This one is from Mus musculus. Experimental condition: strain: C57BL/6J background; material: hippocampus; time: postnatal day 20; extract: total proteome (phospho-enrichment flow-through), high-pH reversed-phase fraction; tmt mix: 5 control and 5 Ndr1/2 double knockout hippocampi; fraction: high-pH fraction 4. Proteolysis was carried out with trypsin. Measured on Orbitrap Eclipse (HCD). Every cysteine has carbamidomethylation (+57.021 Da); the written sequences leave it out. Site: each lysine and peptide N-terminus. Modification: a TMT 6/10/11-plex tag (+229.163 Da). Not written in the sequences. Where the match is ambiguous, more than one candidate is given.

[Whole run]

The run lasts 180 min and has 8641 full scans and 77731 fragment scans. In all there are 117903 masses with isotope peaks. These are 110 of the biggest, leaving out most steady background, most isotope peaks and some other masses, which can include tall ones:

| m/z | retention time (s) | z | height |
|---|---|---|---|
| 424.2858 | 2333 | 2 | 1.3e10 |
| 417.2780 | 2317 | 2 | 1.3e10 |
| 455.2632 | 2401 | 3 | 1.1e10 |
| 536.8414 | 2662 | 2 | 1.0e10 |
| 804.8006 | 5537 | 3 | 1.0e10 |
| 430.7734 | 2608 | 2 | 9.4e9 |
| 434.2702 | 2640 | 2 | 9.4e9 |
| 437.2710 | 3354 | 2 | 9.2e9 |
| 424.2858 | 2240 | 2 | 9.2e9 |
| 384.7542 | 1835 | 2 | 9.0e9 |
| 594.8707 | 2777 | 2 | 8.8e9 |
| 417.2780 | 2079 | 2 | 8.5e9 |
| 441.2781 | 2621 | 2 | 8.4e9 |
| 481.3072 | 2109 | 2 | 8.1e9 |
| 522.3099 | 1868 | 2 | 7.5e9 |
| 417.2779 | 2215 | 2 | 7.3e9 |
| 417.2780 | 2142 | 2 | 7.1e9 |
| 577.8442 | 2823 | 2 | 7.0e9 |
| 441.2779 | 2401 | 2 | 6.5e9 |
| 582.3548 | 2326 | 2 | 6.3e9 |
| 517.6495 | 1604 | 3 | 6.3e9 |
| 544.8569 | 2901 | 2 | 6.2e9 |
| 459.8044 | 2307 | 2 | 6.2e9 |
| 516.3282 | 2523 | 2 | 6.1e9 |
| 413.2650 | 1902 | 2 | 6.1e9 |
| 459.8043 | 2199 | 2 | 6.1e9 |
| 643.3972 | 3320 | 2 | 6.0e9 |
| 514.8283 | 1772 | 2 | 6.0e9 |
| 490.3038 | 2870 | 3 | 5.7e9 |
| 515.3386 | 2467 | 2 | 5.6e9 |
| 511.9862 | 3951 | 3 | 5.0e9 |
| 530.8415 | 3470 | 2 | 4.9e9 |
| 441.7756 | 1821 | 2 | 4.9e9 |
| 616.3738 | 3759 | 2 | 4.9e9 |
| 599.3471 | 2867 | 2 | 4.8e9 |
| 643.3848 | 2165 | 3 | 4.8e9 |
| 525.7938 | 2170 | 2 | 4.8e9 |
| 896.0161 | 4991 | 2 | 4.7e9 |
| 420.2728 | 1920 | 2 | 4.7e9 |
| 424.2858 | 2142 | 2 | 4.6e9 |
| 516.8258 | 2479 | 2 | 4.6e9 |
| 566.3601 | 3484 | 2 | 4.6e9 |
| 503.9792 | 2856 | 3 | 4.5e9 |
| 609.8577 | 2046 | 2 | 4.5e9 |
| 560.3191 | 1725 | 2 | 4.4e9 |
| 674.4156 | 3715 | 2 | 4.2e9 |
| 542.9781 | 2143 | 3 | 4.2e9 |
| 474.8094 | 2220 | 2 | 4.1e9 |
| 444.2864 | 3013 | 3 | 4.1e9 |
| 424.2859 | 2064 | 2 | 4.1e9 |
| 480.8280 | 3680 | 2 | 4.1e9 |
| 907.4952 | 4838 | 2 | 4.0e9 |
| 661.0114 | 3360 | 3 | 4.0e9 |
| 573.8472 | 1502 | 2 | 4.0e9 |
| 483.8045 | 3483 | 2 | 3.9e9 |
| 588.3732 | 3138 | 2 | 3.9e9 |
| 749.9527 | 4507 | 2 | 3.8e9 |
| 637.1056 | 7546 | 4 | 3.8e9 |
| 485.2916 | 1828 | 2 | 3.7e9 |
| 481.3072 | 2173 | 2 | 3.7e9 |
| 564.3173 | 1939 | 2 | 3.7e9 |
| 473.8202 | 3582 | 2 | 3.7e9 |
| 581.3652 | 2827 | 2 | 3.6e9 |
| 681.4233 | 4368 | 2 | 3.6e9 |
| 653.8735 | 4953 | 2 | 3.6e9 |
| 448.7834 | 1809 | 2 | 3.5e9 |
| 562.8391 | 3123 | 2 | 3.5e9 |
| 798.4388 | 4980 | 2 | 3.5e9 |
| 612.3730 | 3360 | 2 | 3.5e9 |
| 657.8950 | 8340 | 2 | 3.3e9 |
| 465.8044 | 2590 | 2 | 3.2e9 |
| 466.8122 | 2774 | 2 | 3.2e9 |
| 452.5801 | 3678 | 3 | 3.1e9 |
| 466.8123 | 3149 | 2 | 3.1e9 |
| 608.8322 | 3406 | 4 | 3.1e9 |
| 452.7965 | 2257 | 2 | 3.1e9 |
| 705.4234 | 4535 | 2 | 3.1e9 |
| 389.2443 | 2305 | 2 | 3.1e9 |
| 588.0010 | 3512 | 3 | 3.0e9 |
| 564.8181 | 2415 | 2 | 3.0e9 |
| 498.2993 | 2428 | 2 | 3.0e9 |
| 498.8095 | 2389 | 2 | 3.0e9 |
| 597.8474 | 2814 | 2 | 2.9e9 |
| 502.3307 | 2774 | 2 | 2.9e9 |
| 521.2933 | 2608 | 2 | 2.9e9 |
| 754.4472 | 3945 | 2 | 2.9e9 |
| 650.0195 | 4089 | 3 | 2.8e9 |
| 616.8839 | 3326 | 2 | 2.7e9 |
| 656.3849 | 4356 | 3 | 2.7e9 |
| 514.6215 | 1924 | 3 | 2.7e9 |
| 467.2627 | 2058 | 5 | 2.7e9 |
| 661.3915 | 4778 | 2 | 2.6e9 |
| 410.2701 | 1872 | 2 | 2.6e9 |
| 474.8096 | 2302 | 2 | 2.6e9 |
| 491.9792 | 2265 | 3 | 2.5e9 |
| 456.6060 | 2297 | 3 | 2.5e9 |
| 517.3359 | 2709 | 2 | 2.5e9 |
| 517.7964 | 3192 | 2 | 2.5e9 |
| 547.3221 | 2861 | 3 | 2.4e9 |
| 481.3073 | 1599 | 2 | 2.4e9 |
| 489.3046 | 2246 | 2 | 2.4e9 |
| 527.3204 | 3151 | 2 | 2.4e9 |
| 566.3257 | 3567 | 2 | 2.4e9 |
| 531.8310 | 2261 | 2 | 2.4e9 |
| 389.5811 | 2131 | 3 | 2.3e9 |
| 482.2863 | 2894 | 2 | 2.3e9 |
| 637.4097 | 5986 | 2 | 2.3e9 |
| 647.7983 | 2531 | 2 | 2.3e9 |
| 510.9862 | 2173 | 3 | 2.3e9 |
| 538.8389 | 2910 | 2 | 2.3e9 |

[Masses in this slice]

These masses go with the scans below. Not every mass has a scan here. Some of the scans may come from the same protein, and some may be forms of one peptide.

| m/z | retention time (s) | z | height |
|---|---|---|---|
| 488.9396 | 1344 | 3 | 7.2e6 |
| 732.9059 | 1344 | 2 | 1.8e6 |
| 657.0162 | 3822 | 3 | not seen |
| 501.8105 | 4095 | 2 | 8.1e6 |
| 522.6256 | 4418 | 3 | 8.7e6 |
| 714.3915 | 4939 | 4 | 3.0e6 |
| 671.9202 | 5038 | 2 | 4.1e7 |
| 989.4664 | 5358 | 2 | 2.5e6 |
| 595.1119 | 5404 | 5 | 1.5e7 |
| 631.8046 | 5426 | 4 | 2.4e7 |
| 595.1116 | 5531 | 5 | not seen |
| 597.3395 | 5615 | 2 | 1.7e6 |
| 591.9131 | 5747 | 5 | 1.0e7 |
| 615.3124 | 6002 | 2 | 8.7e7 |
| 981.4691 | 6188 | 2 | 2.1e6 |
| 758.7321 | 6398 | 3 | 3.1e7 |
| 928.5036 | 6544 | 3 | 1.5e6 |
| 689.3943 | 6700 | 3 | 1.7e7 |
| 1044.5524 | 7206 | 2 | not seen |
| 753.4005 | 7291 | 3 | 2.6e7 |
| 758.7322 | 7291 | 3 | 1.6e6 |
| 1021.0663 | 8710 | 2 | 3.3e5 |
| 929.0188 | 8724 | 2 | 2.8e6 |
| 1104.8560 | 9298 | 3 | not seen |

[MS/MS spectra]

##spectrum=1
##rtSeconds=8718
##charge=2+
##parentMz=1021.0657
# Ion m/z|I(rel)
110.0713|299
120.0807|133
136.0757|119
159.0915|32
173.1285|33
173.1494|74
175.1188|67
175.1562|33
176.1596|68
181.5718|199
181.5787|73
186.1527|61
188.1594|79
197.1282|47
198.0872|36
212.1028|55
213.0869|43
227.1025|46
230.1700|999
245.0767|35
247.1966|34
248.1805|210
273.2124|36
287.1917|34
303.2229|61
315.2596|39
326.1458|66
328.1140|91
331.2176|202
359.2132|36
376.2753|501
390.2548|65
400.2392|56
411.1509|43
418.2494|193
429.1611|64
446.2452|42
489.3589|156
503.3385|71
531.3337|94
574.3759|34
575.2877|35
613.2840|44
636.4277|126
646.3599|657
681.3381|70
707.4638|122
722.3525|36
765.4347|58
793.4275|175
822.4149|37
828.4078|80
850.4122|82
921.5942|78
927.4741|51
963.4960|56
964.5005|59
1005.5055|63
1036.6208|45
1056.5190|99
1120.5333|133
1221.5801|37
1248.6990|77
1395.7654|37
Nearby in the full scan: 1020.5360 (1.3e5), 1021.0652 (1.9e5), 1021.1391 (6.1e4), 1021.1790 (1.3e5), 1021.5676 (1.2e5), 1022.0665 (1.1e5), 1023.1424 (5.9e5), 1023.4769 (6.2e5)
Matched peaks: 376.2753 [y1 +K]; 489.3589 [y2 +I]; 636.4277 [y3 +F]; 707.4638 [y4 +A]; 921.5942 [y6 +TL]; 1036.6208 [y7 +D]; 1248.6990 [y9 +PD]; 1395.7654 [y10 +F]; 331.2176 [b1 +T]; 418.2494 [b2 +S]; 531.3337 [b3 +I]; 646.3599 [b4 +D]; 793.4275 [b5 +F]; 1005.5055 [b7 +PD]; 1120.5333 [b8 +D]; 1221.5801 [b9 +T]; 400.2392 [b2-H2O]; 303.2229 [a1]; 390.2548 [a2]; 503.3385 [a3]; 765.4347 [a5]; 213.0869 [internal PD]; 328.1140 [internal PDD]; 429.1611 [internal PDDT]; 613.2840 [internal PDDTLA]; 120.0807 [immonium F]; 230.1700 [intact tag]
Peptide: TSIDFPDDTLAFIK
Posterior probability: 0.99

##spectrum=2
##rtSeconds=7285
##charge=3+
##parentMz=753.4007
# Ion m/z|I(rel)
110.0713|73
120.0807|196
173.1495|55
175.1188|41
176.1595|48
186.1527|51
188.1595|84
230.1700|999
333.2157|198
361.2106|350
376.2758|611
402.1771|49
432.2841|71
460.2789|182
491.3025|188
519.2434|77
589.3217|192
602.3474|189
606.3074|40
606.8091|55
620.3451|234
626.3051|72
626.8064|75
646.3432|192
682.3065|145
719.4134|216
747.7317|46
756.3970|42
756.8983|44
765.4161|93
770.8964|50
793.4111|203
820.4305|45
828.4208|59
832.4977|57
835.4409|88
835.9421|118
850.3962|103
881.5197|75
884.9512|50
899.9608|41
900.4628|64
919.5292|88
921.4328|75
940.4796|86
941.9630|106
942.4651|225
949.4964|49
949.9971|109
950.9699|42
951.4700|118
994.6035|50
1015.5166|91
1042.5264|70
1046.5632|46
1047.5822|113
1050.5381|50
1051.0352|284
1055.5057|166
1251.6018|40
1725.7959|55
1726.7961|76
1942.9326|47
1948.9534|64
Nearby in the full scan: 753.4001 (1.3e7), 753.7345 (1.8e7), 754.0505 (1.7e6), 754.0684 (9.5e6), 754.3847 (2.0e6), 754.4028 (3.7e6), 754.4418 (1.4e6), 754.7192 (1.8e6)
Matched peaks: 376.2758 [y1 +K]; 491.3025 [y2 +D]; 620.3451 [y3 +E]; 719.4134 [y4 +V]; 832.4977 [y5 +I]; 919.5292 [y6 +S]; 1047.5822 [y8 +GA]; 602.3474 [y9++ +R]; 835.4409 [y13++]; 899.9608 [y14++ +E]; 949.4964 [y15++ +V]; 361.2106 [b1 +M]; 460.2789 [b2 +V]; 589.3217 [b3 +E]; 646.3432 [b4 +G]; 793.4111 [b5 +F]; 940.4796 [b6 +F]; 1055.5057 [b7 +D]; 606.3074 [b8++ +R]; 941.9630 [b15++]; 1251.6018 [b9-NH3]; 626.3051 [b9-NH3++]; 333.2157 [a1]; 432.2841 [a2]; 765.4161 [a5]; 747.7317 [parent-NH3+++]; 120.0807 [immonium F]; 230.1700 [intact tag]; 606.8091 [b8++ 13C]; 626.8064 [b9-NH3++ 13C]; 835.9421 [y13++ 13C]; 900.4628 [y14++ 13C]; 942.4651 [b15++ 13C]; 949.9971 [y15++ 13C]
Peptide: MVEGFFDRGASIVEDK
Posterior probability: 0.99

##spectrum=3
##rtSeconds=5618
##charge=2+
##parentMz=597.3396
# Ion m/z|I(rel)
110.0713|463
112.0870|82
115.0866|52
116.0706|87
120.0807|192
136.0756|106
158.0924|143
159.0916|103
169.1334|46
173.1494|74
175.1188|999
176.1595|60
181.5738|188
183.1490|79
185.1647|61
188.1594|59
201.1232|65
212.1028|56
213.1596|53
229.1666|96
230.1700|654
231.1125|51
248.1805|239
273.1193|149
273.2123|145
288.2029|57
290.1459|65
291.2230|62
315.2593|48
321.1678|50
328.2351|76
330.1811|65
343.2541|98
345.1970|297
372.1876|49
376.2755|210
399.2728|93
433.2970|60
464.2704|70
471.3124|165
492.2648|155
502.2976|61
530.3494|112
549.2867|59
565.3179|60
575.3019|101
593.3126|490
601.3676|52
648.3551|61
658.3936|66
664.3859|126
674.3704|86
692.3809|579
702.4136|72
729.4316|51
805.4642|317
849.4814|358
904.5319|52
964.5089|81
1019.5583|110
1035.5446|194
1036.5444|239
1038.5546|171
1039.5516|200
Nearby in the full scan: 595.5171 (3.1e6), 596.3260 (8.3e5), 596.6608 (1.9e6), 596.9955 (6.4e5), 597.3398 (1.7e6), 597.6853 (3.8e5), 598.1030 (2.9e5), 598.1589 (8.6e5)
Matched peaks: 175.1188 [y1 +R]; 290.1459 [y2 +D]; 502.2976 [y4 +LV]; 601.3676 [y5 +V]; 702.4136 [y6 +T]; 849.4814 [y7 +F]; 345.1970 [b1 +D]; 492.2648 [b2 +F]; 593.3126 [b3 +T]; 692.3809 [b4 +V]; 805.4642 [b5 +L]; 904.5319 [b6 +V]; 1019.5583 [b7 +D]; 158.0924 [y1-NH3]; 273.1193 [y2-NH3]; 372.1876 [y3-NH3]; 575.3019 [b3-H2O]; 674.3704 [b4-H2O]; 464.2704 [a2]; 565.3179 [a3]; 664.3859 [a4]; 185.1647 [internal VL-CO]; 201.1232 [internal TV]; 213.1596 [internal VL]; 112.0870 [immonium R-NH3]; 120.0807 [immonium F]; 230.1700 [intact tag]
Peptide: DFTVLVDR
Posterior probability: 0.99

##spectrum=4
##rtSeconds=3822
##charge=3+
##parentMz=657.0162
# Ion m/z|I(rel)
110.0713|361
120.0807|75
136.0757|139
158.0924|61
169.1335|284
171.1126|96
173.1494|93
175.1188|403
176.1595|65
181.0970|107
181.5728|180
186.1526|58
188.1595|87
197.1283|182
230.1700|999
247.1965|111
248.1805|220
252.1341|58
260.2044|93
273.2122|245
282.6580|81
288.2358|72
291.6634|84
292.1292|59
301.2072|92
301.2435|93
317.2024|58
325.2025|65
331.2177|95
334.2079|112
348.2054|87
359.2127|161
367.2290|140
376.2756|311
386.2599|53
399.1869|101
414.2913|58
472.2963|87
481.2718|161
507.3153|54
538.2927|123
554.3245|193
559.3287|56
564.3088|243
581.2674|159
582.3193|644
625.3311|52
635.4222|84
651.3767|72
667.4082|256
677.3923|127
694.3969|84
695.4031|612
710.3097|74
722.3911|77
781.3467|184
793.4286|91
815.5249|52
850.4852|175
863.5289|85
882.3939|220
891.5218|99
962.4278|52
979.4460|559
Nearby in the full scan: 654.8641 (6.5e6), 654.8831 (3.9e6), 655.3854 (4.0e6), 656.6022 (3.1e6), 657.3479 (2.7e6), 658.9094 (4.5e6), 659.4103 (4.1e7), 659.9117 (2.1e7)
Matched peaks: none made
Peptide: none found

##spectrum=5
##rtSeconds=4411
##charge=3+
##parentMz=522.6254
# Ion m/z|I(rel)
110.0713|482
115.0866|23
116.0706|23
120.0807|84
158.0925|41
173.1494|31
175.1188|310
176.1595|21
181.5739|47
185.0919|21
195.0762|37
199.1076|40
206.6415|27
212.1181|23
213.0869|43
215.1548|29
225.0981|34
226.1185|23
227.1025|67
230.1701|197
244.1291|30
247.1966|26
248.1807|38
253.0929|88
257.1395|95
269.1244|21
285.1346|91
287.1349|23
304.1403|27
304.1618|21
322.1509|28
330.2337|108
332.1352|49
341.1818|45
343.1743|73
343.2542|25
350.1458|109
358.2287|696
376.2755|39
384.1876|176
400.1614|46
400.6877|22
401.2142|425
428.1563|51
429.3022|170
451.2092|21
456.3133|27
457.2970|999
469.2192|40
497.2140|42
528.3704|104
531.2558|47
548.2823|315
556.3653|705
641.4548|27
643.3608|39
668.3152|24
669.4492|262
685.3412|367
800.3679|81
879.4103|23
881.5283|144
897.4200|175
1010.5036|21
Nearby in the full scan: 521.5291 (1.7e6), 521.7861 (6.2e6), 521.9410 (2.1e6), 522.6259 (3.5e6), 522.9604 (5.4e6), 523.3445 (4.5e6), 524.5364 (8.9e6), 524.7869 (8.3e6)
Matched peaks: 175.1188 [y1 +R]; 304.1618 [y2 +E]; 401.2142 [y3 +P]; 548.2823 [y4 +F]; 685.3412 [y5 +H]; 343.1743 [y5++]; 800.3679 [y6 +D]; 400.6877 [y6++]; 897.4200 [y7 +P]; 1010.5036 [y8 +L]; 358.2287 [b1 +Q]; 457.2970 [b2 +V]; 556.3653 [b3 +V]; 669.4492 [b4 +L]; 881.5283 [b6 +PD]; 158.0925 [y1-NH3]; 287.1349 [y2-NH3]; 384.1876 [y3-NH3]; 531.2558 [y4-NH3]; 668.3152 [y5-NH3]; 879.4103 [y7-H2O]; 330.2337 [a1]; 429.3022 [a2]; 528.3704 [a3]; 641.4548 [a4]; 185.0919 [internal PD-CO]; 199.1076 [internal PE-CO]; 213.0869 [internal PD]; 225.0981 [internal DH-CO]; 227.1025 [internal PE]; 253.0929 [internal DH]; 257.1395 [internal HF-CO]; 285.1346 [internal HF]; 350.1458 [internal PDH]; 400.1614 [internal DHF]; 497.2140 [internal PDHF]; 110.0713 [immonium H]; 120.0807 [immonium F]; 230.1701 [intact tag]
Peptide: QVVLPDHFPER
Posterior probability: 0.99

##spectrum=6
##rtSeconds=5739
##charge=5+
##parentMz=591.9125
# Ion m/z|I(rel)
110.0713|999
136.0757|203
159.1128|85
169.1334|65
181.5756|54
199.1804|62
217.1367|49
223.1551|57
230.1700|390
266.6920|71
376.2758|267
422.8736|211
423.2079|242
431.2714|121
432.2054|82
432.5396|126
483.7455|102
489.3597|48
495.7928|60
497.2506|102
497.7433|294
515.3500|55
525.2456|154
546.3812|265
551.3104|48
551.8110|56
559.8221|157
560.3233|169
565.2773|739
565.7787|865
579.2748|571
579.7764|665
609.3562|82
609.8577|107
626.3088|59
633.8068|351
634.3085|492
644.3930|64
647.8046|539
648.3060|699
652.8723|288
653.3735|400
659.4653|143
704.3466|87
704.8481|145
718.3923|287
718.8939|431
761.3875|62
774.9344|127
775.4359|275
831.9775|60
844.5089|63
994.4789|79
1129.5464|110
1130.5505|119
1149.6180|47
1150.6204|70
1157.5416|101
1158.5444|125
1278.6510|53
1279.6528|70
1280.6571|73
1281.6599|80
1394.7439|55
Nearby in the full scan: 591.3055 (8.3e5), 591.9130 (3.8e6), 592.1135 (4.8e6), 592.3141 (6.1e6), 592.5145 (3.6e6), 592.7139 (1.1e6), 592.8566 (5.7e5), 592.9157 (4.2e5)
Matched peaks: 376.2758 [y1 +K]; 266.6920 [y2++ +R]; 431.2714 [y5++ +SLE]; 495.7928 [y6++ +E]; 559.8221 [y7++ +Q]; 609.3562 [y8++ +V]; 652.8723 [y9++ +S]; 718.3923 [y10++ +M]; 774.9344 [y11++ +L]; 994.4789 [b6]; 497.7433 [b6++]; 1157.5416 [b7 +Y]; 579.2748 [b7++]; 647.8046 [b8++ +H]; 432.2054 [b8+++]; 704.3466 [b9++ +L]; 515.3500 [y2-NH3]; 644.3930 [y3-NH3]; 844.5089 [y5-NH3]; 551.3104 [y7-NH3++]; 1129.5464 [a7]; 110.0713 [immonium H]; 136.0757 [immonium Y]; 230.1700 [intact tag]; 432.5396 [b8+++ 13C]; 551.8110 [y7-NH3++ 13C]; 560.3233 [y7++ 13C]; 579.7764 [b7++ 13C]; 609.8577 [y8++ 13C]; 648.3060 [b8++ 13C]; 653.3735 [y9++ 13C]; 704.8481 [b9++ 13C]; 718.8939 [y10++ 13C]; 1130.5505 [a7 13C]; 1158.5444 [b7 13C]
Peptide: YERDSNYHLLMSVQESLERK
Posterior probability: 0.99

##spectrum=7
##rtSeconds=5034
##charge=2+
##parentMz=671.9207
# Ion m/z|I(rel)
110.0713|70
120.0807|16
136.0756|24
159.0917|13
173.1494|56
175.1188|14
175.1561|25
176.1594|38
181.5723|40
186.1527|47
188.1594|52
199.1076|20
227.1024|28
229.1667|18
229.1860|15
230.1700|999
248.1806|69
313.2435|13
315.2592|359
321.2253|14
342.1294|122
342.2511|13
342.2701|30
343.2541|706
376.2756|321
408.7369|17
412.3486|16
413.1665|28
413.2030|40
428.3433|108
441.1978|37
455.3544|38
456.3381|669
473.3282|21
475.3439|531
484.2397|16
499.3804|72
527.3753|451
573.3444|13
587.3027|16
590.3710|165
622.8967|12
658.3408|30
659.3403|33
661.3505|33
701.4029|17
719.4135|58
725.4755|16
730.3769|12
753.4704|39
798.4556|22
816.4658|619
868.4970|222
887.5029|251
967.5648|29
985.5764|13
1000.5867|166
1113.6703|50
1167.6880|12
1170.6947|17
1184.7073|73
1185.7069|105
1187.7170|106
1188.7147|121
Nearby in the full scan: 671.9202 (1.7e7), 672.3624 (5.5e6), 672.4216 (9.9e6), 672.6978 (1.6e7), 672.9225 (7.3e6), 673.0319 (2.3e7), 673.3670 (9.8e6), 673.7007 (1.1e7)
Matched peaks: 376.2756 [y1 +K]; 475.3439 [y2 +V]; 590.3710 [y3 +D]; 719.4135 [y4 +E]; 816.4658 [y5 +P]; 408.7369 [y5++]; 887.5029 [y6 +A]; 1000.5867 [y7 +L]; 343.2541 [b1 +L]; 456.3381 [b2 +L]; 527.3753 [b3 +A]; 753.4704 [b5 +PE]; 868.4970 [b6 +D]; 967.5648 [b7 +V]; 573.3444 [y3-NH3]; 701.4029 [y4-H2O]; 798.4556 [y5-H2O]; 315.2592 [a1]; 428.3433 [a2]; 499.3804 [a3]; 725.4755 [a5]; 199.1076 [internal PE-CO]; 227.1024 [internal PE]; 342.1294 [internal PED]; 413.1665 [internal APED]; 441.1978 [internal PEDV]; 230.1700 [intact tag]
Peptide: LLAPEDVK
Posterior probability: 0.99

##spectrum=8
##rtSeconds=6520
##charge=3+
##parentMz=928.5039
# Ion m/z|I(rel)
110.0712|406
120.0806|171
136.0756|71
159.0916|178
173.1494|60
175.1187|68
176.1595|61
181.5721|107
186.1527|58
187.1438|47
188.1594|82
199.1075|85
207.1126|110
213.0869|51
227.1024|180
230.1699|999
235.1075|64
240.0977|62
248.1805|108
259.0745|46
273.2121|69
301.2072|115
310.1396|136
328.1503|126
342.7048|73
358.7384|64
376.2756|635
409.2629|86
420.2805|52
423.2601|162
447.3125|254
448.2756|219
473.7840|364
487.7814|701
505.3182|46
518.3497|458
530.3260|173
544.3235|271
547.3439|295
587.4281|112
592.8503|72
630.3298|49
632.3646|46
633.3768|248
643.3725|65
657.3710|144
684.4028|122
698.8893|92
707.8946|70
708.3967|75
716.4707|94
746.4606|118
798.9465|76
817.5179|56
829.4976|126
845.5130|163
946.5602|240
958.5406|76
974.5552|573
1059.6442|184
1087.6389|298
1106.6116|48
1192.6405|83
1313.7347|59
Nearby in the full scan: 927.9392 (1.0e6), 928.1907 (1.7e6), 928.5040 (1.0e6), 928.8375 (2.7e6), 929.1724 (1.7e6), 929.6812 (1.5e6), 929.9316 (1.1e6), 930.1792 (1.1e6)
Matched peaks: 376.2756 [y1 +K]; 447.3125 [y2 +A]; 518.3497 [y3 +A]; 633.3768 [y4 +D]; 746.4606 [y5 +L]; 587.4281 [b1 +K]; 716.4707 [b2 +E]; 358.7384 [b2++]; 845.5130 [b3 +E]; 423.2601 [b3++]; 974.5552 [b4 +E]; 487.7814 [b4++]; 1087.6389 [b5 +I]; 544.3235 [b5++]; 592.8503 [b6++ +P]; 1313.7347 [b7 +E]; 657.3710 [b7++]; 707.8946 [b8++ +T]; 829.4976 [y6-CH4SO]; 958.5406 [y7-CH4SO]; 1192.6405 [y9-CH4SO]; 698.8893 [b8-H2O++]; 798.9465 [b10-H2O++]; 817.5179 [a3]; 946.5602 [a4]; 1059.6442 [a5]; 199.1075 [internal PE-CO]; 207.1126 [internal SF-CO]; 227.1024 [internal PE]; 235.1075 [internal SF]; 310.1396 [internal PET-H2O]; 328.1503 [internal PET]; 120.0806 [immonium F]; 230.1699 [intact tag]; 708.3967 [b8++ 13C]
Peptide: KEEEIPETISFEM[Oxidation]LDAAK
Posterior probability: 0.99

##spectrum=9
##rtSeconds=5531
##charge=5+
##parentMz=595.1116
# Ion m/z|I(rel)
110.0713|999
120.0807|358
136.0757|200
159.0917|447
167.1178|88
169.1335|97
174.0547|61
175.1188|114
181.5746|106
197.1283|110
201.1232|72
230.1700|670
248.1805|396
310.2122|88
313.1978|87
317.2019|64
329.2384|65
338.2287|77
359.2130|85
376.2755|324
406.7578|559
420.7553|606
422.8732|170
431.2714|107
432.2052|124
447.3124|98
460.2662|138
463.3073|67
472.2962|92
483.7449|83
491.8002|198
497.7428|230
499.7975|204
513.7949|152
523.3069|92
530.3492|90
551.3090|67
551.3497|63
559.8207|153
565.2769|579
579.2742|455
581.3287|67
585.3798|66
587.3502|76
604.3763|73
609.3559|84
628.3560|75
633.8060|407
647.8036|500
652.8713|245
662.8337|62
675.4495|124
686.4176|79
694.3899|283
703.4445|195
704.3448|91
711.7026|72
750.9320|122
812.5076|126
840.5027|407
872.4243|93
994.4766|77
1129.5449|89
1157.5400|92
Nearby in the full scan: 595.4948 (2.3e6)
Relative to scan 6, the neutral mass is about 16.00 Da heavier. The peaks in common include that scan's b8++, b8+++, b9++, y1, y5++, y7++, y8++ and y9++.
Matched peaks: 376.2755 [y1 +K]; 431.2714 [y5++]; 559.8207 [y7++ +QE]; 609.3559 [y8++ +V]; 652.8713 [y9++ +S]; 994.4766 [b6]; 497.7428 [b6++]; 1157.5400 [b7 +Y]; 579.2742 [b7++]; 647.8036 [b8++ +H]; 432.2052 [b8+++]; 704.3448 [b9++ +L]; 551.3090 [y7-NH3++]; 1129.5449 [a7]; 110.0713 [immonium H]; 136.0757 [immonium Y]; 230.1700 [intact tag]
Peptide: YERDSNYHLLM[Oxidation]SVQESLERK
Posterior probability: 0.90

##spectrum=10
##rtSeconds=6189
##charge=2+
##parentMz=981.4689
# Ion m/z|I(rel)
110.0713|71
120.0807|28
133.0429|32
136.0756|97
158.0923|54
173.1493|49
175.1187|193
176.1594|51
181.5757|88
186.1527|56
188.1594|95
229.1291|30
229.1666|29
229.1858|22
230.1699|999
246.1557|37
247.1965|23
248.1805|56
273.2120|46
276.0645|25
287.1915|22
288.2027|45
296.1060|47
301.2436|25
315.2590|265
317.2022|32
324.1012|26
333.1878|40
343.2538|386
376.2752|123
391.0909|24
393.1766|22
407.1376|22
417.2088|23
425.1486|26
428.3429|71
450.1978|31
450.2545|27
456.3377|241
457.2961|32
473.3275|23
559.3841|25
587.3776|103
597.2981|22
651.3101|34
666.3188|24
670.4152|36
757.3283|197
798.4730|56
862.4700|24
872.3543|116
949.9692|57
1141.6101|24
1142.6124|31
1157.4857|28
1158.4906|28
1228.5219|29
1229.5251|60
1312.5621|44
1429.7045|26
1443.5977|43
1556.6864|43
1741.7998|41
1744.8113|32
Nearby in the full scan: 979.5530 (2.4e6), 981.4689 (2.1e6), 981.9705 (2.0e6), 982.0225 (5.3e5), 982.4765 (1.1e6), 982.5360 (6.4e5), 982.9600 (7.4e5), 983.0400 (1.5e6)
Matched peaks: 175.1187 [y1 +R]; 246.1557 [y2 +A]; 333.1878 [y3 +S]; 597.2981 [y5 +YT]; 757.3283 [y6 +C]; 872.3543 [y7 +D]; 1157.4857 [y10 +GID]; 1228.5219 [y11 +A]; 343.2538 [b1 +L]; 456.3377 [b2 +L]; 587.3776 [b3 +M]; 862.4700 [b6 +M[Oxidation]AG]; 158.0923 [y1-NH3]; 229.1291 [y2-NH3]; 417.2088 [y4-NH3]; 670.4152 [b4-CH4SO]; 798.4730 [b6-CH4SO]; 1141.6101 [b9-CH4SO]; 315.2590 [a1]; 428.3429 [a2]; 559.3841 [a3]; 276.0645 [internal DC]; 296.1060 [internal CY-CO]; 324.1012 [internal CY]; 391.0909 [internal DDC]; 407.1376 [internal MM[Oxidation]AG]; 425.1486 [internal CYT]; 133.0429 [immonium C(cam)]; 136.0756 [immonium Y]; 230.1699 [intact tag]; 1142.6124 [b9-CH4SO 13C]; 1158.4906 [y10 13C]
Peptide: LLMM[Oxidation]AGIDDCYTSAR
Posterior probability: 0.98

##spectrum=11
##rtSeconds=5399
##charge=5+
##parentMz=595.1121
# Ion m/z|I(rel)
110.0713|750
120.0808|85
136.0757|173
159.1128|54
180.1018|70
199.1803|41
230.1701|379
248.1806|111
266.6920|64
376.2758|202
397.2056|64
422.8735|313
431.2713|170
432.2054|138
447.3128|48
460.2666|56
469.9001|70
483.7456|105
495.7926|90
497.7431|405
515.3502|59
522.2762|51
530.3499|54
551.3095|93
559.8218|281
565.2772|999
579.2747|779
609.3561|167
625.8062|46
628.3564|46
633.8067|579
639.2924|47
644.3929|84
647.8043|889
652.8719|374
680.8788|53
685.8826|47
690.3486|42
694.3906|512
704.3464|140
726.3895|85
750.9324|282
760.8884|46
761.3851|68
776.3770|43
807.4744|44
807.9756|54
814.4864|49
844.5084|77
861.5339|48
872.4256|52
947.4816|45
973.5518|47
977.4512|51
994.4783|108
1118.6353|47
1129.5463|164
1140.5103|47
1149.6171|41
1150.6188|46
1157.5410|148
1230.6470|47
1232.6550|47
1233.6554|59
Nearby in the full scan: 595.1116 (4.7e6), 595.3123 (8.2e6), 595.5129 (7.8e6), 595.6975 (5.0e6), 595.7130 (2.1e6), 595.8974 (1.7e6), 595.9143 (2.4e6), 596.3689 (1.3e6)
Same precursor as scan 9, but 2 min earlier. Shared peaks include scan 9's b8++, b8+++, b9++, y1, y5++, y7++, y8++ and y9++.
Matched peaks: 376.2758 [y1 +K]; 266.6920 [y2++ +R]; 861.5339 [y5 +SLE]; 431.2713 [y5++]; 495.7926 [y6++ +E]; 1118.6353 [y7 +Q]; 559.8218 [y7++]; 609.3561 [y8++ +V]; 652.8719 [y9++ +S]; 726.3895 [y10++ +M[Oxidation]]; 522.2762 [b2 +YE]; 397.2056 [b4++ +RD]; 994.4783 [b6 +SN]; 497.7431 [b6++]; 1157.5410 [b7 +Y]; 579.2747 [b7++]; 647.8043 [b8++ +H]; 432.2054 [b8+++]; 704.3464 [b9++ +L]; 469.9001 [b9+++]; 760.8884 [b10++ +L]; 515.3502 [y2-NH3]; 644.3929 [y3-NH3]; 844.5084 [y5-NH3]; 973.5518 [y6-NH3]; 551.3095 [y7-NH3++]; 694.3906 [y10-CH4SO++]; 776.3770 [b4-NH3]; 977.4512 [b6-NH3]; 1140.5103 [b7-NH3]; 639.2924 [b8-NH3++]; 1129.5463 [a7]; 110.0713 [immonium H]; 136.0757 [immonium Y]; 230.1701 [intact tag]; 761.3851 [b10++ 13C]
Peptide: YERDSNYHLLM[Oxidation]SVQESLERK
Posterior probability: 0.99

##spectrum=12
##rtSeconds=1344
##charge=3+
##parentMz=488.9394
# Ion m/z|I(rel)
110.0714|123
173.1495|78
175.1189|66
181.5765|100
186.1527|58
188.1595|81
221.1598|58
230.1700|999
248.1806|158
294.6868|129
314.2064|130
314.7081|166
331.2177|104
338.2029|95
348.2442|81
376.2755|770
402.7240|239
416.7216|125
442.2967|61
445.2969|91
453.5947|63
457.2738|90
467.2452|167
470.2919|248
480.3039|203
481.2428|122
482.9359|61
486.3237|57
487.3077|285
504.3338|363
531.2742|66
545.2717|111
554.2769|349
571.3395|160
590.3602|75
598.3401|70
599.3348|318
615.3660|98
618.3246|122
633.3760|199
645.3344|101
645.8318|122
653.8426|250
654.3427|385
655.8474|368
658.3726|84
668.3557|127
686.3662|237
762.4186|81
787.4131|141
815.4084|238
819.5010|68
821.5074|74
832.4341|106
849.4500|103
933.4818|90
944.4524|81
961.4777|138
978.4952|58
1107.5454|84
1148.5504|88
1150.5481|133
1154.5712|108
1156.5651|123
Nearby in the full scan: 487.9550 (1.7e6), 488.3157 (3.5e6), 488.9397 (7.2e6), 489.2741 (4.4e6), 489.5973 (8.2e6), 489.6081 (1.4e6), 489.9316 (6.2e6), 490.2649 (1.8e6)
Matched peaks: 376.2755 [y1 +K]; 504.3338 [y2 +Q]; 633.3760 [y3 +E]; 762.4186 [y4 +E]; 849.4500 [y5 +S]; 978.4952 [y6 +E]; 331.2177 [b1 +T]; 832.4341 [b5]; 416.7216 [b5++]; 961.4777 [b6 +E]; 481.2428 [b6++]; 545.2717 [b7++ +Q]; 486.3237 [y2-H2O]; 487.3077 [y2-NH3]; 615.3660 [y3-H2O]; 470.2919 [b2-NH3]; 599.3348 [b3-NH3]; 686.3662 [b4-NH3]; 815.4084 [b5-NH3]; 944.4524 [b6-NH3]; 933.4818 [a6]; 482.9359 [parent-H2O+++]; 230.1700 [intact tag]
Peptide: TRESEEQK
Posterior probability: 0.99

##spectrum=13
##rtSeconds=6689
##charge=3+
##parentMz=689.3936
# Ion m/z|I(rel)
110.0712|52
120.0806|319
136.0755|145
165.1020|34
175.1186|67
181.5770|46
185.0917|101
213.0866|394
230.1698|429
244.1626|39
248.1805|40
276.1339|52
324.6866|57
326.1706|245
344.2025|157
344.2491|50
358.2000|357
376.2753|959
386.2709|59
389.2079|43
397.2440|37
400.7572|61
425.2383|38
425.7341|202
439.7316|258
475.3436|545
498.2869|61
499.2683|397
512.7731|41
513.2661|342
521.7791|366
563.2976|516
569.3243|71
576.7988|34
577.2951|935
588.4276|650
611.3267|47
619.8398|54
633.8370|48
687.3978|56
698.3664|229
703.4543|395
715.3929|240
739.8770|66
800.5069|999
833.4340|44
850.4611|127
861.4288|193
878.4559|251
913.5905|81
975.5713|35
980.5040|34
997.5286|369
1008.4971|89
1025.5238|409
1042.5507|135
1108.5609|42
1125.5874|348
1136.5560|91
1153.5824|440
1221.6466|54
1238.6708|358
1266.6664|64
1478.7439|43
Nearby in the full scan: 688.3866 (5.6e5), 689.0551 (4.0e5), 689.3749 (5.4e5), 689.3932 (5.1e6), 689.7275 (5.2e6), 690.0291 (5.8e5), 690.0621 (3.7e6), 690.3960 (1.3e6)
Matched peaks: 376.2753 [y1 +K]; 475.3436 [y2 +V]; 588.4276 [y3 +L]; 703.4543 [y4 +D]; 800.5069 [y5 +P]; 400.7572 [y5++]; 913.5905 [y6 +L]; 386.2709 [b1 +R]; 715.3929 [b4 +EAE]; 358.2000 [b4++]; 878.4559 [b5 +Y]; 439.7316 [b5++]; 1025.5238 [b6 +F]; 513.2661 [b6++]; 1153.5824 [b7 +Q]; 577.2951 [b7++]; 1266.6664 [b8 +L]; 633.8370 [b8++]; 1478.7439 [b10 +PD]; 739.8770 [b10++]; 498.2869 [b2-NH3]; 569.3243 [b3-NH3]; 698.3664 [b4-NH3]; 861.4288 [b5-NH3]; 1008.4971 [b6-NH3]; 1136.5560 [b7-NH3]; 687.3978 [a4]; 850.4611 [a5]; 997.5286 [a6]; 1125.5874 [a7]; 1238.6708 [a8]; 185.0917 [internal PD-CO]; 213.0866 [internal PD]; 276.1339 [internal FQ]; 326.1706 [internal LPD]; 425.2383 [internal PDLV]; 120.0806 [immonium F]; 136.0755 [immonium Y]; 230.1698 [intact tag]
Peptide: REAEYFQLPDLVK
Posterior probability: 0.99

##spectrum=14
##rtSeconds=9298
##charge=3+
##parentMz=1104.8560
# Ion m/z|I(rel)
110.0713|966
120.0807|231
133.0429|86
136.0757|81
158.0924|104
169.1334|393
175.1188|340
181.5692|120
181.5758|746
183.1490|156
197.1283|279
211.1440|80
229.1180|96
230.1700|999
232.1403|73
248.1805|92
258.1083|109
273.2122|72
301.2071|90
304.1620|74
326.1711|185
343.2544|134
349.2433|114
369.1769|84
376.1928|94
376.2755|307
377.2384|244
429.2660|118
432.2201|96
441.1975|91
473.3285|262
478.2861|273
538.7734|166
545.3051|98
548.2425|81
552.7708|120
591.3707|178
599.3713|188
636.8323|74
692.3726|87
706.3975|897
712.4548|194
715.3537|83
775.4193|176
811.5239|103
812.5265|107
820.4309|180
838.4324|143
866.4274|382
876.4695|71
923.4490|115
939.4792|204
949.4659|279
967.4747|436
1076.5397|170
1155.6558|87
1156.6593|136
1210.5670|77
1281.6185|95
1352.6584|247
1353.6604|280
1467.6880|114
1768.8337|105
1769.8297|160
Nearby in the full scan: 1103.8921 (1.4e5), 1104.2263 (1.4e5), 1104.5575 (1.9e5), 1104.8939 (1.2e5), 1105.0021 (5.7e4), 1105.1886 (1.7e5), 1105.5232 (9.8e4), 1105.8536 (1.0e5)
Matched peaks: 175.1188 [y1 +R]; 304.1620 [y2 +E]; 432.2201 [y3 +Q]; 545.3051 [y4 +L]; 692.3726 [y5 +F]; 820.4309 [y6 +Q]; 949.4659 [y7 +E]; 1281.6185 [y10 +ANF]; 1352.6584 [y11 +A]; 1467.6880 [y12 +D]; 1768.8337 [y15 +GIM]; 377.2384 [b1 +F]; 478.2861 [b2 +T]; 591.3707 [b3 +L]; 706.3975 [b4 +D]; 866.4274 [b5 +C]; 967.4747 [b6 +T]; 552.7708 [b7++ +H]; 715.3537 [b10++ +PVE]; 158.0924 [y1-NH3]; 349.2433 [a1]; 838.4324 [a5]; 939.4792 [a6]; 169.1334 [internal PV-CO]; 197.1283 [internal PV]; 229.1180 [internal LD]; 258.1083 [internal EQ]; 326.1711 [internal PVE]; 441.1975 [internal PVED]; 110.0713 [immonium H]; 120.0807 [immonium F]; 133.0429 [immonium C(cam)]; 230.1700 [intact tag]; 1353.6604 [y11 13C]; 1769.8297 [y15 13C]
Peptide: FTLDCTHPVEDGIMDAANFEQFLQER
Posterior probability: 0.99
Another precursor seems to contribute: AQLGIVSQEPILFDCSIAENIAYGDNSR, charge 3, m/z 1103.89; its peaks: 376.1928 [y3]; 429.2660 [b2]; 548.2425 [y5]; 599.3713 [b4]; 712.4548 [b5]; 811.5239 [b6]; 1155.6558 [b9]

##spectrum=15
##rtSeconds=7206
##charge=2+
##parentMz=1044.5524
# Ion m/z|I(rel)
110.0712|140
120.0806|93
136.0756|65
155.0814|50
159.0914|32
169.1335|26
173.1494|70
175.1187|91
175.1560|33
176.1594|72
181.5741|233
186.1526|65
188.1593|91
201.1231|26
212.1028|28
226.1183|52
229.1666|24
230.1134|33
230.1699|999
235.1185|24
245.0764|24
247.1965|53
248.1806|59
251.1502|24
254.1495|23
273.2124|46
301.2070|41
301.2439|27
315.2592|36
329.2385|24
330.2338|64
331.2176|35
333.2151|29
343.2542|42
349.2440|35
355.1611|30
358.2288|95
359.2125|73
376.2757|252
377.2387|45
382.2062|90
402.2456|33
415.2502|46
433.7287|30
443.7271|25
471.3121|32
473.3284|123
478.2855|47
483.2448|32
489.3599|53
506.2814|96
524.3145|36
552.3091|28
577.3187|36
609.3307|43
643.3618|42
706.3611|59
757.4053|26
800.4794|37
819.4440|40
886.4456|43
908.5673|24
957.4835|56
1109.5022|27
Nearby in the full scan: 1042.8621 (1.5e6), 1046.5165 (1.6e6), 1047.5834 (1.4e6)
Matched peaks: 376.2757 [y1 +K]; 473.3284 [y2 +P]; 359.2125 [b1 +E]; 506.2814 [b2 +F]; 577.3187 [b3 +A]; 706.3611 [b4 +E]; 819.4440 [b5 +L]; 331.2176 [a1]; 478.2855 [a2]; 120.0806 [immonium F]; 136.0756 [immonium Y]; 230.1699 [intact tag]
Peptide: EFAELYENFQNPK via the M+1 peak
Posterior probability: 0.90

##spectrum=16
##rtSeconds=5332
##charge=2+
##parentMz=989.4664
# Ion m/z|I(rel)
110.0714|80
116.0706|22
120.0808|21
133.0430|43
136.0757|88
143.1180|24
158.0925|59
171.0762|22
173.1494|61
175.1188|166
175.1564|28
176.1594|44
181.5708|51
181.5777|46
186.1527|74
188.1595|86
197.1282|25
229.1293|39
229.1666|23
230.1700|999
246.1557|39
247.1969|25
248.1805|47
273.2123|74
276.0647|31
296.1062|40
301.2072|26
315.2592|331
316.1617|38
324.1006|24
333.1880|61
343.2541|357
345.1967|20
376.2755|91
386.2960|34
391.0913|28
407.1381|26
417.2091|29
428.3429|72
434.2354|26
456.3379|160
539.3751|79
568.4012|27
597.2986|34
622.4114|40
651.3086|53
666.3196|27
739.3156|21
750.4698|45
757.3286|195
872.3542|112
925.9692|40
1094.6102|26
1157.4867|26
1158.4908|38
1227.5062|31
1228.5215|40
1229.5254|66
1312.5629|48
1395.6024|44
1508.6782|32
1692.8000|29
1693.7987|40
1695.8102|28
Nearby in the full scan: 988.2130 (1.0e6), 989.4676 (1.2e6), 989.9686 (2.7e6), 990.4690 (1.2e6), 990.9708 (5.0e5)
Against scan 10, this peptide measures about 16.00 Da heavier. The peaks in common include that scan's y1, y2, y3, y5, y6, y7, y10 and y11.
Matched peaks: 175.1188 [y1 +R]; 246.1557 [y2 +A]; 333.1880 [y3 +S]; 434.2354 [y4 +T]; 597.2986 [y5 +Y]; 757.3286 [y6 +C]; 872.3542 [y7 +D]; 1157.4867 [y10 +GID]; 1228.5215 [y11 +A]; 343.2541 [b1 +L]; 456.3379 [b2 +L]; 158.0925 [y1-NH3]; 229.1293 [y2-NH3]; 316.1617 [y3-NH3]; 417.2091 [y4-NH3]; 739.3156 [y6-H2O]; 539.3751 [b3-CH4SO]; 315.2592 [a1]; 428.3429 [a2]; 276.0647 [internal DC]; 296.1062 [internal CY-CO]; 324.1006 [internal CY]; 391.0913 [internal DDC]; 133.0430 [immonium C(cam)]; 136.0757 [immonium Y]; 230.1700 [intact tag]
Peptide: LLM[Oxidation]M[Oxidation]AGIDDCYTSAR
Posterior probability: 0.99

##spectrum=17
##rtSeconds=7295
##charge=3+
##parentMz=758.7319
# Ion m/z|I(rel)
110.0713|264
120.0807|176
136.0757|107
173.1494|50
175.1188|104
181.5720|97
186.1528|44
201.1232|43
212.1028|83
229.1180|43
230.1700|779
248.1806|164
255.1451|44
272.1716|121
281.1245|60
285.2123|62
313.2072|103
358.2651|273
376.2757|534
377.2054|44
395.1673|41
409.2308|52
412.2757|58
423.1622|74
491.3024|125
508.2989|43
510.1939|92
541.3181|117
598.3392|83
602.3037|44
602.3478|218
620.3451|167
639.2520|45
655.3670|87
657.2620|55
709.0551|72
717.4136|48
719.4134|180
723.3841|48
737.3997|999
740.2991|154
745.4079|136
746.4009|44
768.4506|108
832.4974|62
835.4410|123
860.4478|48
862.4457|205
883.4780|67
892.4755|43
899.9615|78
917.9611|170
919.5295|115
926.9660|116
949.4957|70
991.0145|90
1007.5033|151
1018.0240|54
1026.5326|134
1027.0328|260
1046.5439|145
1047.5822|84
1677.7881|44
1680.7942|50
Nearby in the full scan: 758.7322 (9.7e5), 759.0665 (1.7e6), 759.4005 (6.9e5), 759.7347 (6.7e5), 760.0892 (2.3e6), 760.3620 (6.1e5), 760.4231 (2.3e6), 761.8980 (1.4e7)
Relative to scan 2, this peptide measures about 15.99 Da heavier. Recurring here: that scan's y4, y5, y6, y8, y9++, y13++, y14++ and y15++. Shifted by that mass: that scan's b1 to 377.2054.
Matched peaks: 376.2757 [y1 +K]; 491.3024 [y2 +D]; 620.3451 [y3 +E]; 719.4134 [y4 +V]; 832.4974 [y5 +I]; 919.5295 [y6 +S]; 1047.5822 [y8 +GA]; 602.3478 [y9++ +R]; 835.4410 [y13++]; 899.9615 [y14++ +E]; 949.4957 [y15++ +V]; 377.2054 [b1 +M[Oxidation]]; 358.2651 [y1-H2O]; 412.2757 [b2-CH4SO]; 541.3181 [b3-CH4SO]; 598.3392 [b4-CH4SO]; 745.4079 [b5-CH4SO]; 892.4755 [b6-CH4SO]; 1007.5033 [b7-CH4SO]; 737.3997 [parent-CH4SO+++]; 120.0807 [immonium F]; 230.1700 [intact tag]
Peptide: M[Oxidation]VEGFFDRGASIVEDK
Posterior probability: 0.99

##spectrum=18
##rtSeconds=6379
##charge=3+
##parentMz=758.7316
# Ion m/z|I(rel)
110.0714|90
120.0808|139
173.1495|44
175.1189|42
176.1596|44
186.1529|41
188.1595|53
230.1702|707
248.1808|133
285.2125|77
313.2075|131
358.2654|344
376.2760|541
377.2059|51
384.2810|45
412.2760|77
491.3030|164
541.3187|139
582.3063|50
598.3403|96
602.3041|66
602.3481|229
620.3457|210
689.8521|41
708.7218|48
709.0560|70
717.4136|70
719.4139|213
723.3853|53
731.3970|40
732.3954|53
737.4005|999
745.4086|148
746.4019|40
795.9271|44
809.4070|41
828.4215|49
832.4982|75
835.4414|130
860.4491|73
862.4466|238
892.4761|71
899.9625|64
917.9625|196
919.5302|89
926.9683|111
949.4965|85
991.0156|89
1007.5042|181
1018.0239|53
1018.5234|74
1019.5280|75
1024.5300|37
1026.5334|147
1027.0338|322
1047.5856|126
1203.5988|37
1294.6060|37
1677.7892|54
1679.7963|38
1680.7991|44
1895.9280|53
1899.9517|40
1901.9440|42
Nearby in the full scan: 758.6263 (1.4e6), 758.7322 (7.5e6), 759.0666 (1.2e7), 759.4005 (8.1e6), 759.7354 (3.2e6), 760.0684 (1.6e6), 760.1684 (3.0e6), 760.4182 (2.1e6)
Same precursor as scan 17, but 15 min earlier. The peaks in common include that scan's y4, y5, y6, y8, y9++, y13++, y14++ and y15++.
Matched peaks: 376.2760 [y1 +K]; 491.3030 [y2 +D]; 620.3457 [y3 +E]; 719.4139 [y4 +V]; 832.4982 [y5 +I]; 919.5302 [y6 +S]; 1047.5856 [y8 +GA]; 602.3481 [y9++ +R]; 835.4414 [y13++]; 899.9625 [y14++ +E]; 949.4965 [y15++ +V]; 377.2059 [b1 +M[Oxidation]]; 809.4070 [b5]; 358.2654 [y1-H2O]; 412.2760 [b2-CH4SO]; 541.3187 [b3-CH4SO]; 598.3403 [b4-CH4SO]; 745.4086 [b5-CH4SO]; 892.4761 [b6-CH4SO]; 1007.5042 [b7-CH4SO]; 737.4005 [parent-CH4SO+++]; 120.0808 [immonium F]; 230.1702 [intact tag]
Peptide: M[Oxidation]VEGFFDRGASIVEDK
Posterior probability: 0.99

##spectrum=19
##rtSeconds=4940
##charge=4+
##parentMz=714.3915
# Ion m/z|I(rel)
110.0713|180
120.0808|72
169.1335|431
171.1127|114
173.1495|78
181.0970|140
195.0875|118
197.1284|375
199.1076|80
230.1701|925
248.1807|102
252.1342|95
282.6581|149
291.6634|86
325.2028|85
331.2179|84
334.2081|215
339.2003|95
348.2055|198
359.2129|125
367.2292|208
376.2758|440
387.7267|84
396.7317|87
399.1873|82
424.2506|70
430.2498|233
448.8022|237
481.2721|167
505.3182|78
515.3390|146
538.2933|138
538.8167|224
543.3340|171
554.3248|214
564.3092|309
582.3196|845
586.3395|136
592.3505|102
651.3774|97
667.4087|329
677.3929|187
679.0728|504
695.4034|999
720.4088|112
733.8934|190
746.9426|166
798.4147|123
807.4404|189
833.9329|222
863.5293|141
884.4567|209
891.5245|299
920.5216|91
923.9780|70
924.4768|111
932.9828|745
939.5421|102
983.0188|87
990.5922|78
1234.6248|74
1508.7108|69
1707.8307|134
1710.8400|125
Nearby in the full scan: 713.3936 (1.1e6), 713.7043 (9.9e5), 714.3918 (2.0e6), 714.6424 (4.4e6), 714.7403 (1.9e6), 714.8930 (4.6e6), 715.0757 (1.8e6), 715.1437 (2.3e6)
Matched peaks: 376.2758 [y1 +K]; 505.3182 [y2 +E]; 592.3505 [y3 +S]; 720.4088 [y5 +GA]; 807.4404 [y6 +S]; 920.5216 [y7 +I]; 538.8167 [y8++ +R]; 733.8934 [y11++ +FQD]; 798.4147 [y12++ +E]; 833.9329 [y13++ +A]; 884.4567 [y14++ +T]; 932.9828 [y15++ +P]; 367.2292 [b1 +H]; 424.2506 [b2 +G]; 481.2721 [b3 +G]; 582.3196 [b4 +T]; 291.6634 [b4++]; 695.4034 [b5 +I]; 348.2055 [b5++]; 396.7317 [b6++ +P]; 891.5245 [b7 +V]; 990.5922 [b8 +V]; 923.9780 [y15-H2O++]; 924.4768 [y15-NH3++]; 564.3092 [b4-H2O]; 282.6581 [b4-H2O++]; 677.3929 [b5-H2O]; 339.2003 [b5-H2O++]; 387.7267 [b6-H2O++]; 554.3248 [a4]; 667.4087 [a5]; 863.5293 [a7]; 169.1335 [internal PV-CO]; 171.1127 [internal PT-CO]; 181.0970 [internal PT-H2O]; 197.1284 [internal PV]; 199.1076 [internal PT]; 399.1873 [internal PTAE]; 110.0713 [immonium H]; 120.0808 [immonium F]; 230.1701 [intact tag]
Peptide: HGGTIPVVPTAEFQDRISGASEK
Posterior probability: 0.99

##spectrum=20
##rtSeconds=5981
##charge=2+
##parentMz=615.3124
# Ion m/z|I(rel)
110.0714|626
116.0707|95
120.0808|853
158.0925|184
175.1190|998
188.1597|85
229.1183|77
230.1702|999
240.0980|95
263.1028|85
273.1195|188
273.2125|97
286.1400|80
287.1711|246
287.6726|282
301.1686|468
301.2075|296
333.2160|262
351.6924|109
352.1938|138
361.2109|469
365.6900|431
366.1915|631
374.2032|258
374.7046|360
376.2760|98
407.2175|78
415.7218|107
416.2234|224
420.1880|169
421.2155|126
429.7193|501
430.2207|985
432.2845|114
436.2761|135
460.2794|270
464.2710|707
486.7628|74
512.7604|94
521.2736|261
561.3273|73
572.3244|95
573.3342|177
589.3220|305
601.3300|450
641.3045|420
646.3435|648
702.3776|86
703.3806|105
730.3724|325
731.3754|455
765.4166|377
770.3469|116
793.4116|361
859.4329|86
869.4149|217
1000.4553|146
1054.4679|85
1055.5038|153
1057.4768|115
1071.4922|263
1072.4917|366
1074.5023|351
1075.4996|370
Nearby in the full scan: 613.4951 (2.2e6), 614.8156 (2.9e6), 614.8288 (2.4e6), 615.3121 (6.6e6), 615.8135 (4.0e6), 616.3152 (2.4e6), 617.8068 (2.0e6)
Against scan 2, the neutral mass is about 1028.57 Da lighter. Recurring here: scan 2's b1, b2, b3, b4, b5 and b7.
Matched peaks: 175.1190 [y1 +R]; 641.3045 [y5]; 770.3469 [y6 +E]; 869.4149 [y7 +V]; 361.2109 [b1 +M]; 460.2794 [b2 +V]; 589.3220 [b3 +E]; 646.3435 [b4 +G]; 793.4116 [b5 +F]; 1055.5038 [b7 +FD]; 158.0925 [y1-NH3]; 273.1195 [y2-NH3]; 420.1880 [y3-NH3]; 333.2160 [a1]; 432.2845 [a2]; 561.3273 [a3]; 765.4166 [a5]; 286.1400 [internal VEG]; 120.0808 [immonium F]; 230.1702 [intact tag]
Peptide: MVEGFFDR
Posterior probability: 0.99

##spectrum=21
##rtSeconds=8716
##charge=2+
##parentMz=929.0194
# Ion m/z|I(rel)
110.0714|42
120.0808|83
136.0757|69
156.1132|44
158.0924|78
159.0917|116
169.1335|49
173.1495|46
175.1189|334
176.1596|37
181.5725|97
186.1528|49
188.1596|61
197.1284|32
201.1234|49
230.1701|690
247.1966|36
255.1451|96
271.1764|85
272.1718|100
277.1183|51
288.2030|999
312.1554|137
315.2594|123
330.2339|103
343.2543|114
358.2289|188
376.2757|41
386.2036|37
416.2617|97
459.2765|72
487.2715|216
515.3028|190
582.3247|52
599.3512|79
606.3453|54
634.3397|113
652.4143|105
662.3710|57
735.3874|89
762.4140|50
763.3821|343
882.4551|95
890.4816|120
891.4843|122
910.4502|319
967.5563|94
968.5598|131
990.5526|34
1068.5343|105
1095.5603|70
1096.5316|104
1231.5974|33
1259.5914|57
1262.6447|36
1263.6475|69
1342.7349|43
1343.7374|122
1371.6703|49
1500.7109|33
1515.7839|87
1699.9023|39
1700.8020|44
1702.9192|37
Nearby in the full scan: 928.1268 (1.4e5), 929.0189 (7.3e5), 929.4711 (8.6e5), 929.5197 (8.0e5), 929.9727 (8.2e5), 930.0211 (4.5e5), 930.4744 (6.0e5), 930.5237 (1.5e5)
Matched peaks: 175.1189 [y1 +R]; 272.1718 [y2 +P]; 652.4143 [y6]; 967.5563 [y9 +VSE]; 1342.7349 [y12 +FID]; 343.2543 [b1 +I]; 515.3028 [b3 +GD]; 662.3710 [b4 +F]; 890.4816 [b6 +ID]; 1262.6447 [b10]; 158.0924 [y1-NH3]; 255.1451 [y2-NH3]; 315.2594 [a1]; 120.0808 [immonium F]; 230.1701 [intact tag]; 891.4843 [b6 13C]
Peptide: IGDFIDVSEGPLIPR
Posterior probability: 0.99
Another precursor seems to contribute: QEFEFWYPVDLR, charge 2, m/z 929.47; its peaks: 288.2030 [y2]; 487.2715 [b2]; 599.3512 [y5]; 634.3397 [b3]; 762.4140 [y6]; 763.3821 [b4]; 910.4502 [b5]; 1095.5603 [y8]; 1096.5316 [b6]; 1259.5914 [b7]; 1371.6703 [y10]; 1500.7109 [y11]

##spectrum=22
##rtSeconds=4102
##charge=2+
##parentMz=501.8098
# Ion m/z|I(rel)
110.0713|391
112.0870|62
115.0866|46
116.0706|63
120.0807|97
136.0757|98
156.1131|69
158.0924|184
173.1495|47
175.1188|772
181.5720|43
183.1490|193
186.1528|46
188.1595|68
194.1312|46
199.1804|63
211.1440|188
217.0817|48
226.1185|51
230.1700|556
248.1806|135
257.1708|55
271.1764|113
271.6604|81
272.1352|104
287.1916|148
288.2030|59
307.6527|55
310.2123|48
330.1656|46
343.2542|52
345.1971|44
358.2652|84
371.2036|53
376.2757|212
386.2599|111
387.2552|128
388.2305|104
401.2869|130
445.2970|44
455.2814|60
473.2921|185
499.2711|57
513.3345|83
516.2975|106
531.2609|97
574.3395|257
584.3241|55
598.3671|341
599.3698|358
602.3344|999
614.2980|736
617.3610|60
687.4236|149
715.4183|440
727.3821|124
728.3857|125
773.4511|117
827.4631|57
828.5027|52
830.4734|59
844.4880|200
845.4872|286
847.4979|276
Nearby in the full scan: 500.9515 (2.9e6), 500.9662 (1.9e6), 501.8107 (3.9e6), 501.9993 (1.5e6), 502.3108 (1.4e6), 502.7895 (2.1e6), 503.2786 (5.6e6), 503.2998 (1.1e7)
Matched peaks: 175.1188 [y1 +R]; 288.2030 [y2 +L]; 401.2869 [y3 +L]; 617.3610 [y5 +SE]; 287.1916 [b1 +G]; 386.2599 [b2 +V]; 473.2921 [b3 +S]; 602.3344 [b4 +E]; 715.4183 [b5 +L]; 828.5027 [b6 +L]; 158.0924 [y1-NH3]; 271.1764 [y2-NH3]; 455.2814 [b3-H2O]; 584.3241 [b4-H2O]; 358.2652 [a2]; 445.2970 [a3]; 574.3395 [a4]; 687.4236 [a5]; 330.1656 [internal SEL]; 112.0870 [immonium R-NH3]; 230.1700 [intact tag]
Peptide: GVSELLR
Posterior probability: 0.99

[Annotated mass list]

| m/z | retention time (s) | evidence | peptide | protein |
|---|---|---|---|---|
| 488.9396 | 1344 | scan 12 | TRESEEQK | Glud1 |
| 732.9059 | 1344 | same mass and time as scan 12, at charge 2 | TRESEEQK | Glud1 |
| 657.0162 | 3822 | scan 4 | not assigned | - |
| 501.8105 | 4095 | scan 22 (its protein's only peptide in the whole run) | GVSELLR | Kank3 (rests on one peptide) |
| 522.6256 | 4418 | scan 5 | QVVLPDHFPER | Kctd16 |
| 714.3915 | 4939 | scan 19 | HGGTIPVVPTAEFQDRISGASEK | Glud1 |
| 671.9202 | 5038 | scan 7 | LLAPEDVK | Kctd16 |
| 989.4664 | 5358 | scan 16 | LLM[Oxidation]M[Oxidation]AGIDDCYTSAR | Rps2 |
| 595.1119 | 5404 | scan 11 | YERDSNYHLLM[Oxidation]SVQESLERK | Glud1 |
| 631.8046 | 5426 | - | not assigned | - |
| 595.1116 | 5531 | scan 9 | YERDSNYHLLM[Oxidation]SVQESLERK | Glud1 |
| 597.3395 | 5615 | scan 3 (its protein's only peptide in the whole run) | DFTVLVDR | Pex1 (rests on one peptide) |
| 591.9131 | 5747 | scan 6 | YERDSNYHLLMSVQESLERK | Glud1 |
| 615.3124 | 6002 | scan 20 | MVEGFFDR | Glud1 |
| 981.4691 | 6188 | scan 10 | LLMM[Oxidation]AGIDDCYTSAR | Rps2 |
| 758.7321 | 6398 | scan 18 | M[Oxidation]VEGFFDRGASIVEDK | Glud1 |
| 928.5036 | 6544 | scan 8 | KEEEIPETISFEM[Oxidation]LDAAK | Fam162a |
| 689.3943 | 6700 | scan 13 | REAEYFQLPDLVK | Kctd16 |
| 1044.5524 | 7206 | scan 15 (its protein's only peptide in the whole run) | EFAELYENFQNPK via the M+1 peak | Pex1 (rests on one peptide) |
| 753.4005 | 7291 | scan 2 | MVEGFFDRGASIVEDK | Glud1 |
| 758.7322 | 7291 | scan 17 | M[Oxidation]VEGFFDRGASIVEDK | Glud1 |
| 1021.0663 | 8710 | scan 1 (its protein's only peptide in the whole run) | TSIDFPDDTLAFIK | Sema6d (rests on one peptide) |
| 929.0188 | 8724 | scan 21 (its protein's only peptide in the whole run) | IGDFIDVSEGPLIPR | Mrpl39 (rests on one peptide) |
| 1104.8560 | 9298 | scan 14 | FTLDCTHPVEDGIMDAANFEQFLQER | Rpl22 |

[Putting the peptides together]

- Scans 2, 6, 9, 11, 12, 17, 18, 19 and 20: 5 peptides of Glutamate dehydrogenase 1, mitochondrial (Glud1, P26443). These scans cover residues 69-84, 91-98, 458-477 and 481-503 of its 558 residues.
- Scans 3 and 15: 2 peptides of Peroxisomal ATPase PEX1 (Pex1, Q5BL07). These scans cover residues 784-791 and 1253-1265 of its 1284 residues.
- Scans 5, 7 and 13: 3 peptides of BTB/POZ domain-containing protein KCTD16 (Kctd16, Q5DTY9). These scans cover residues 93-103 and 108-128 of its 427 residues.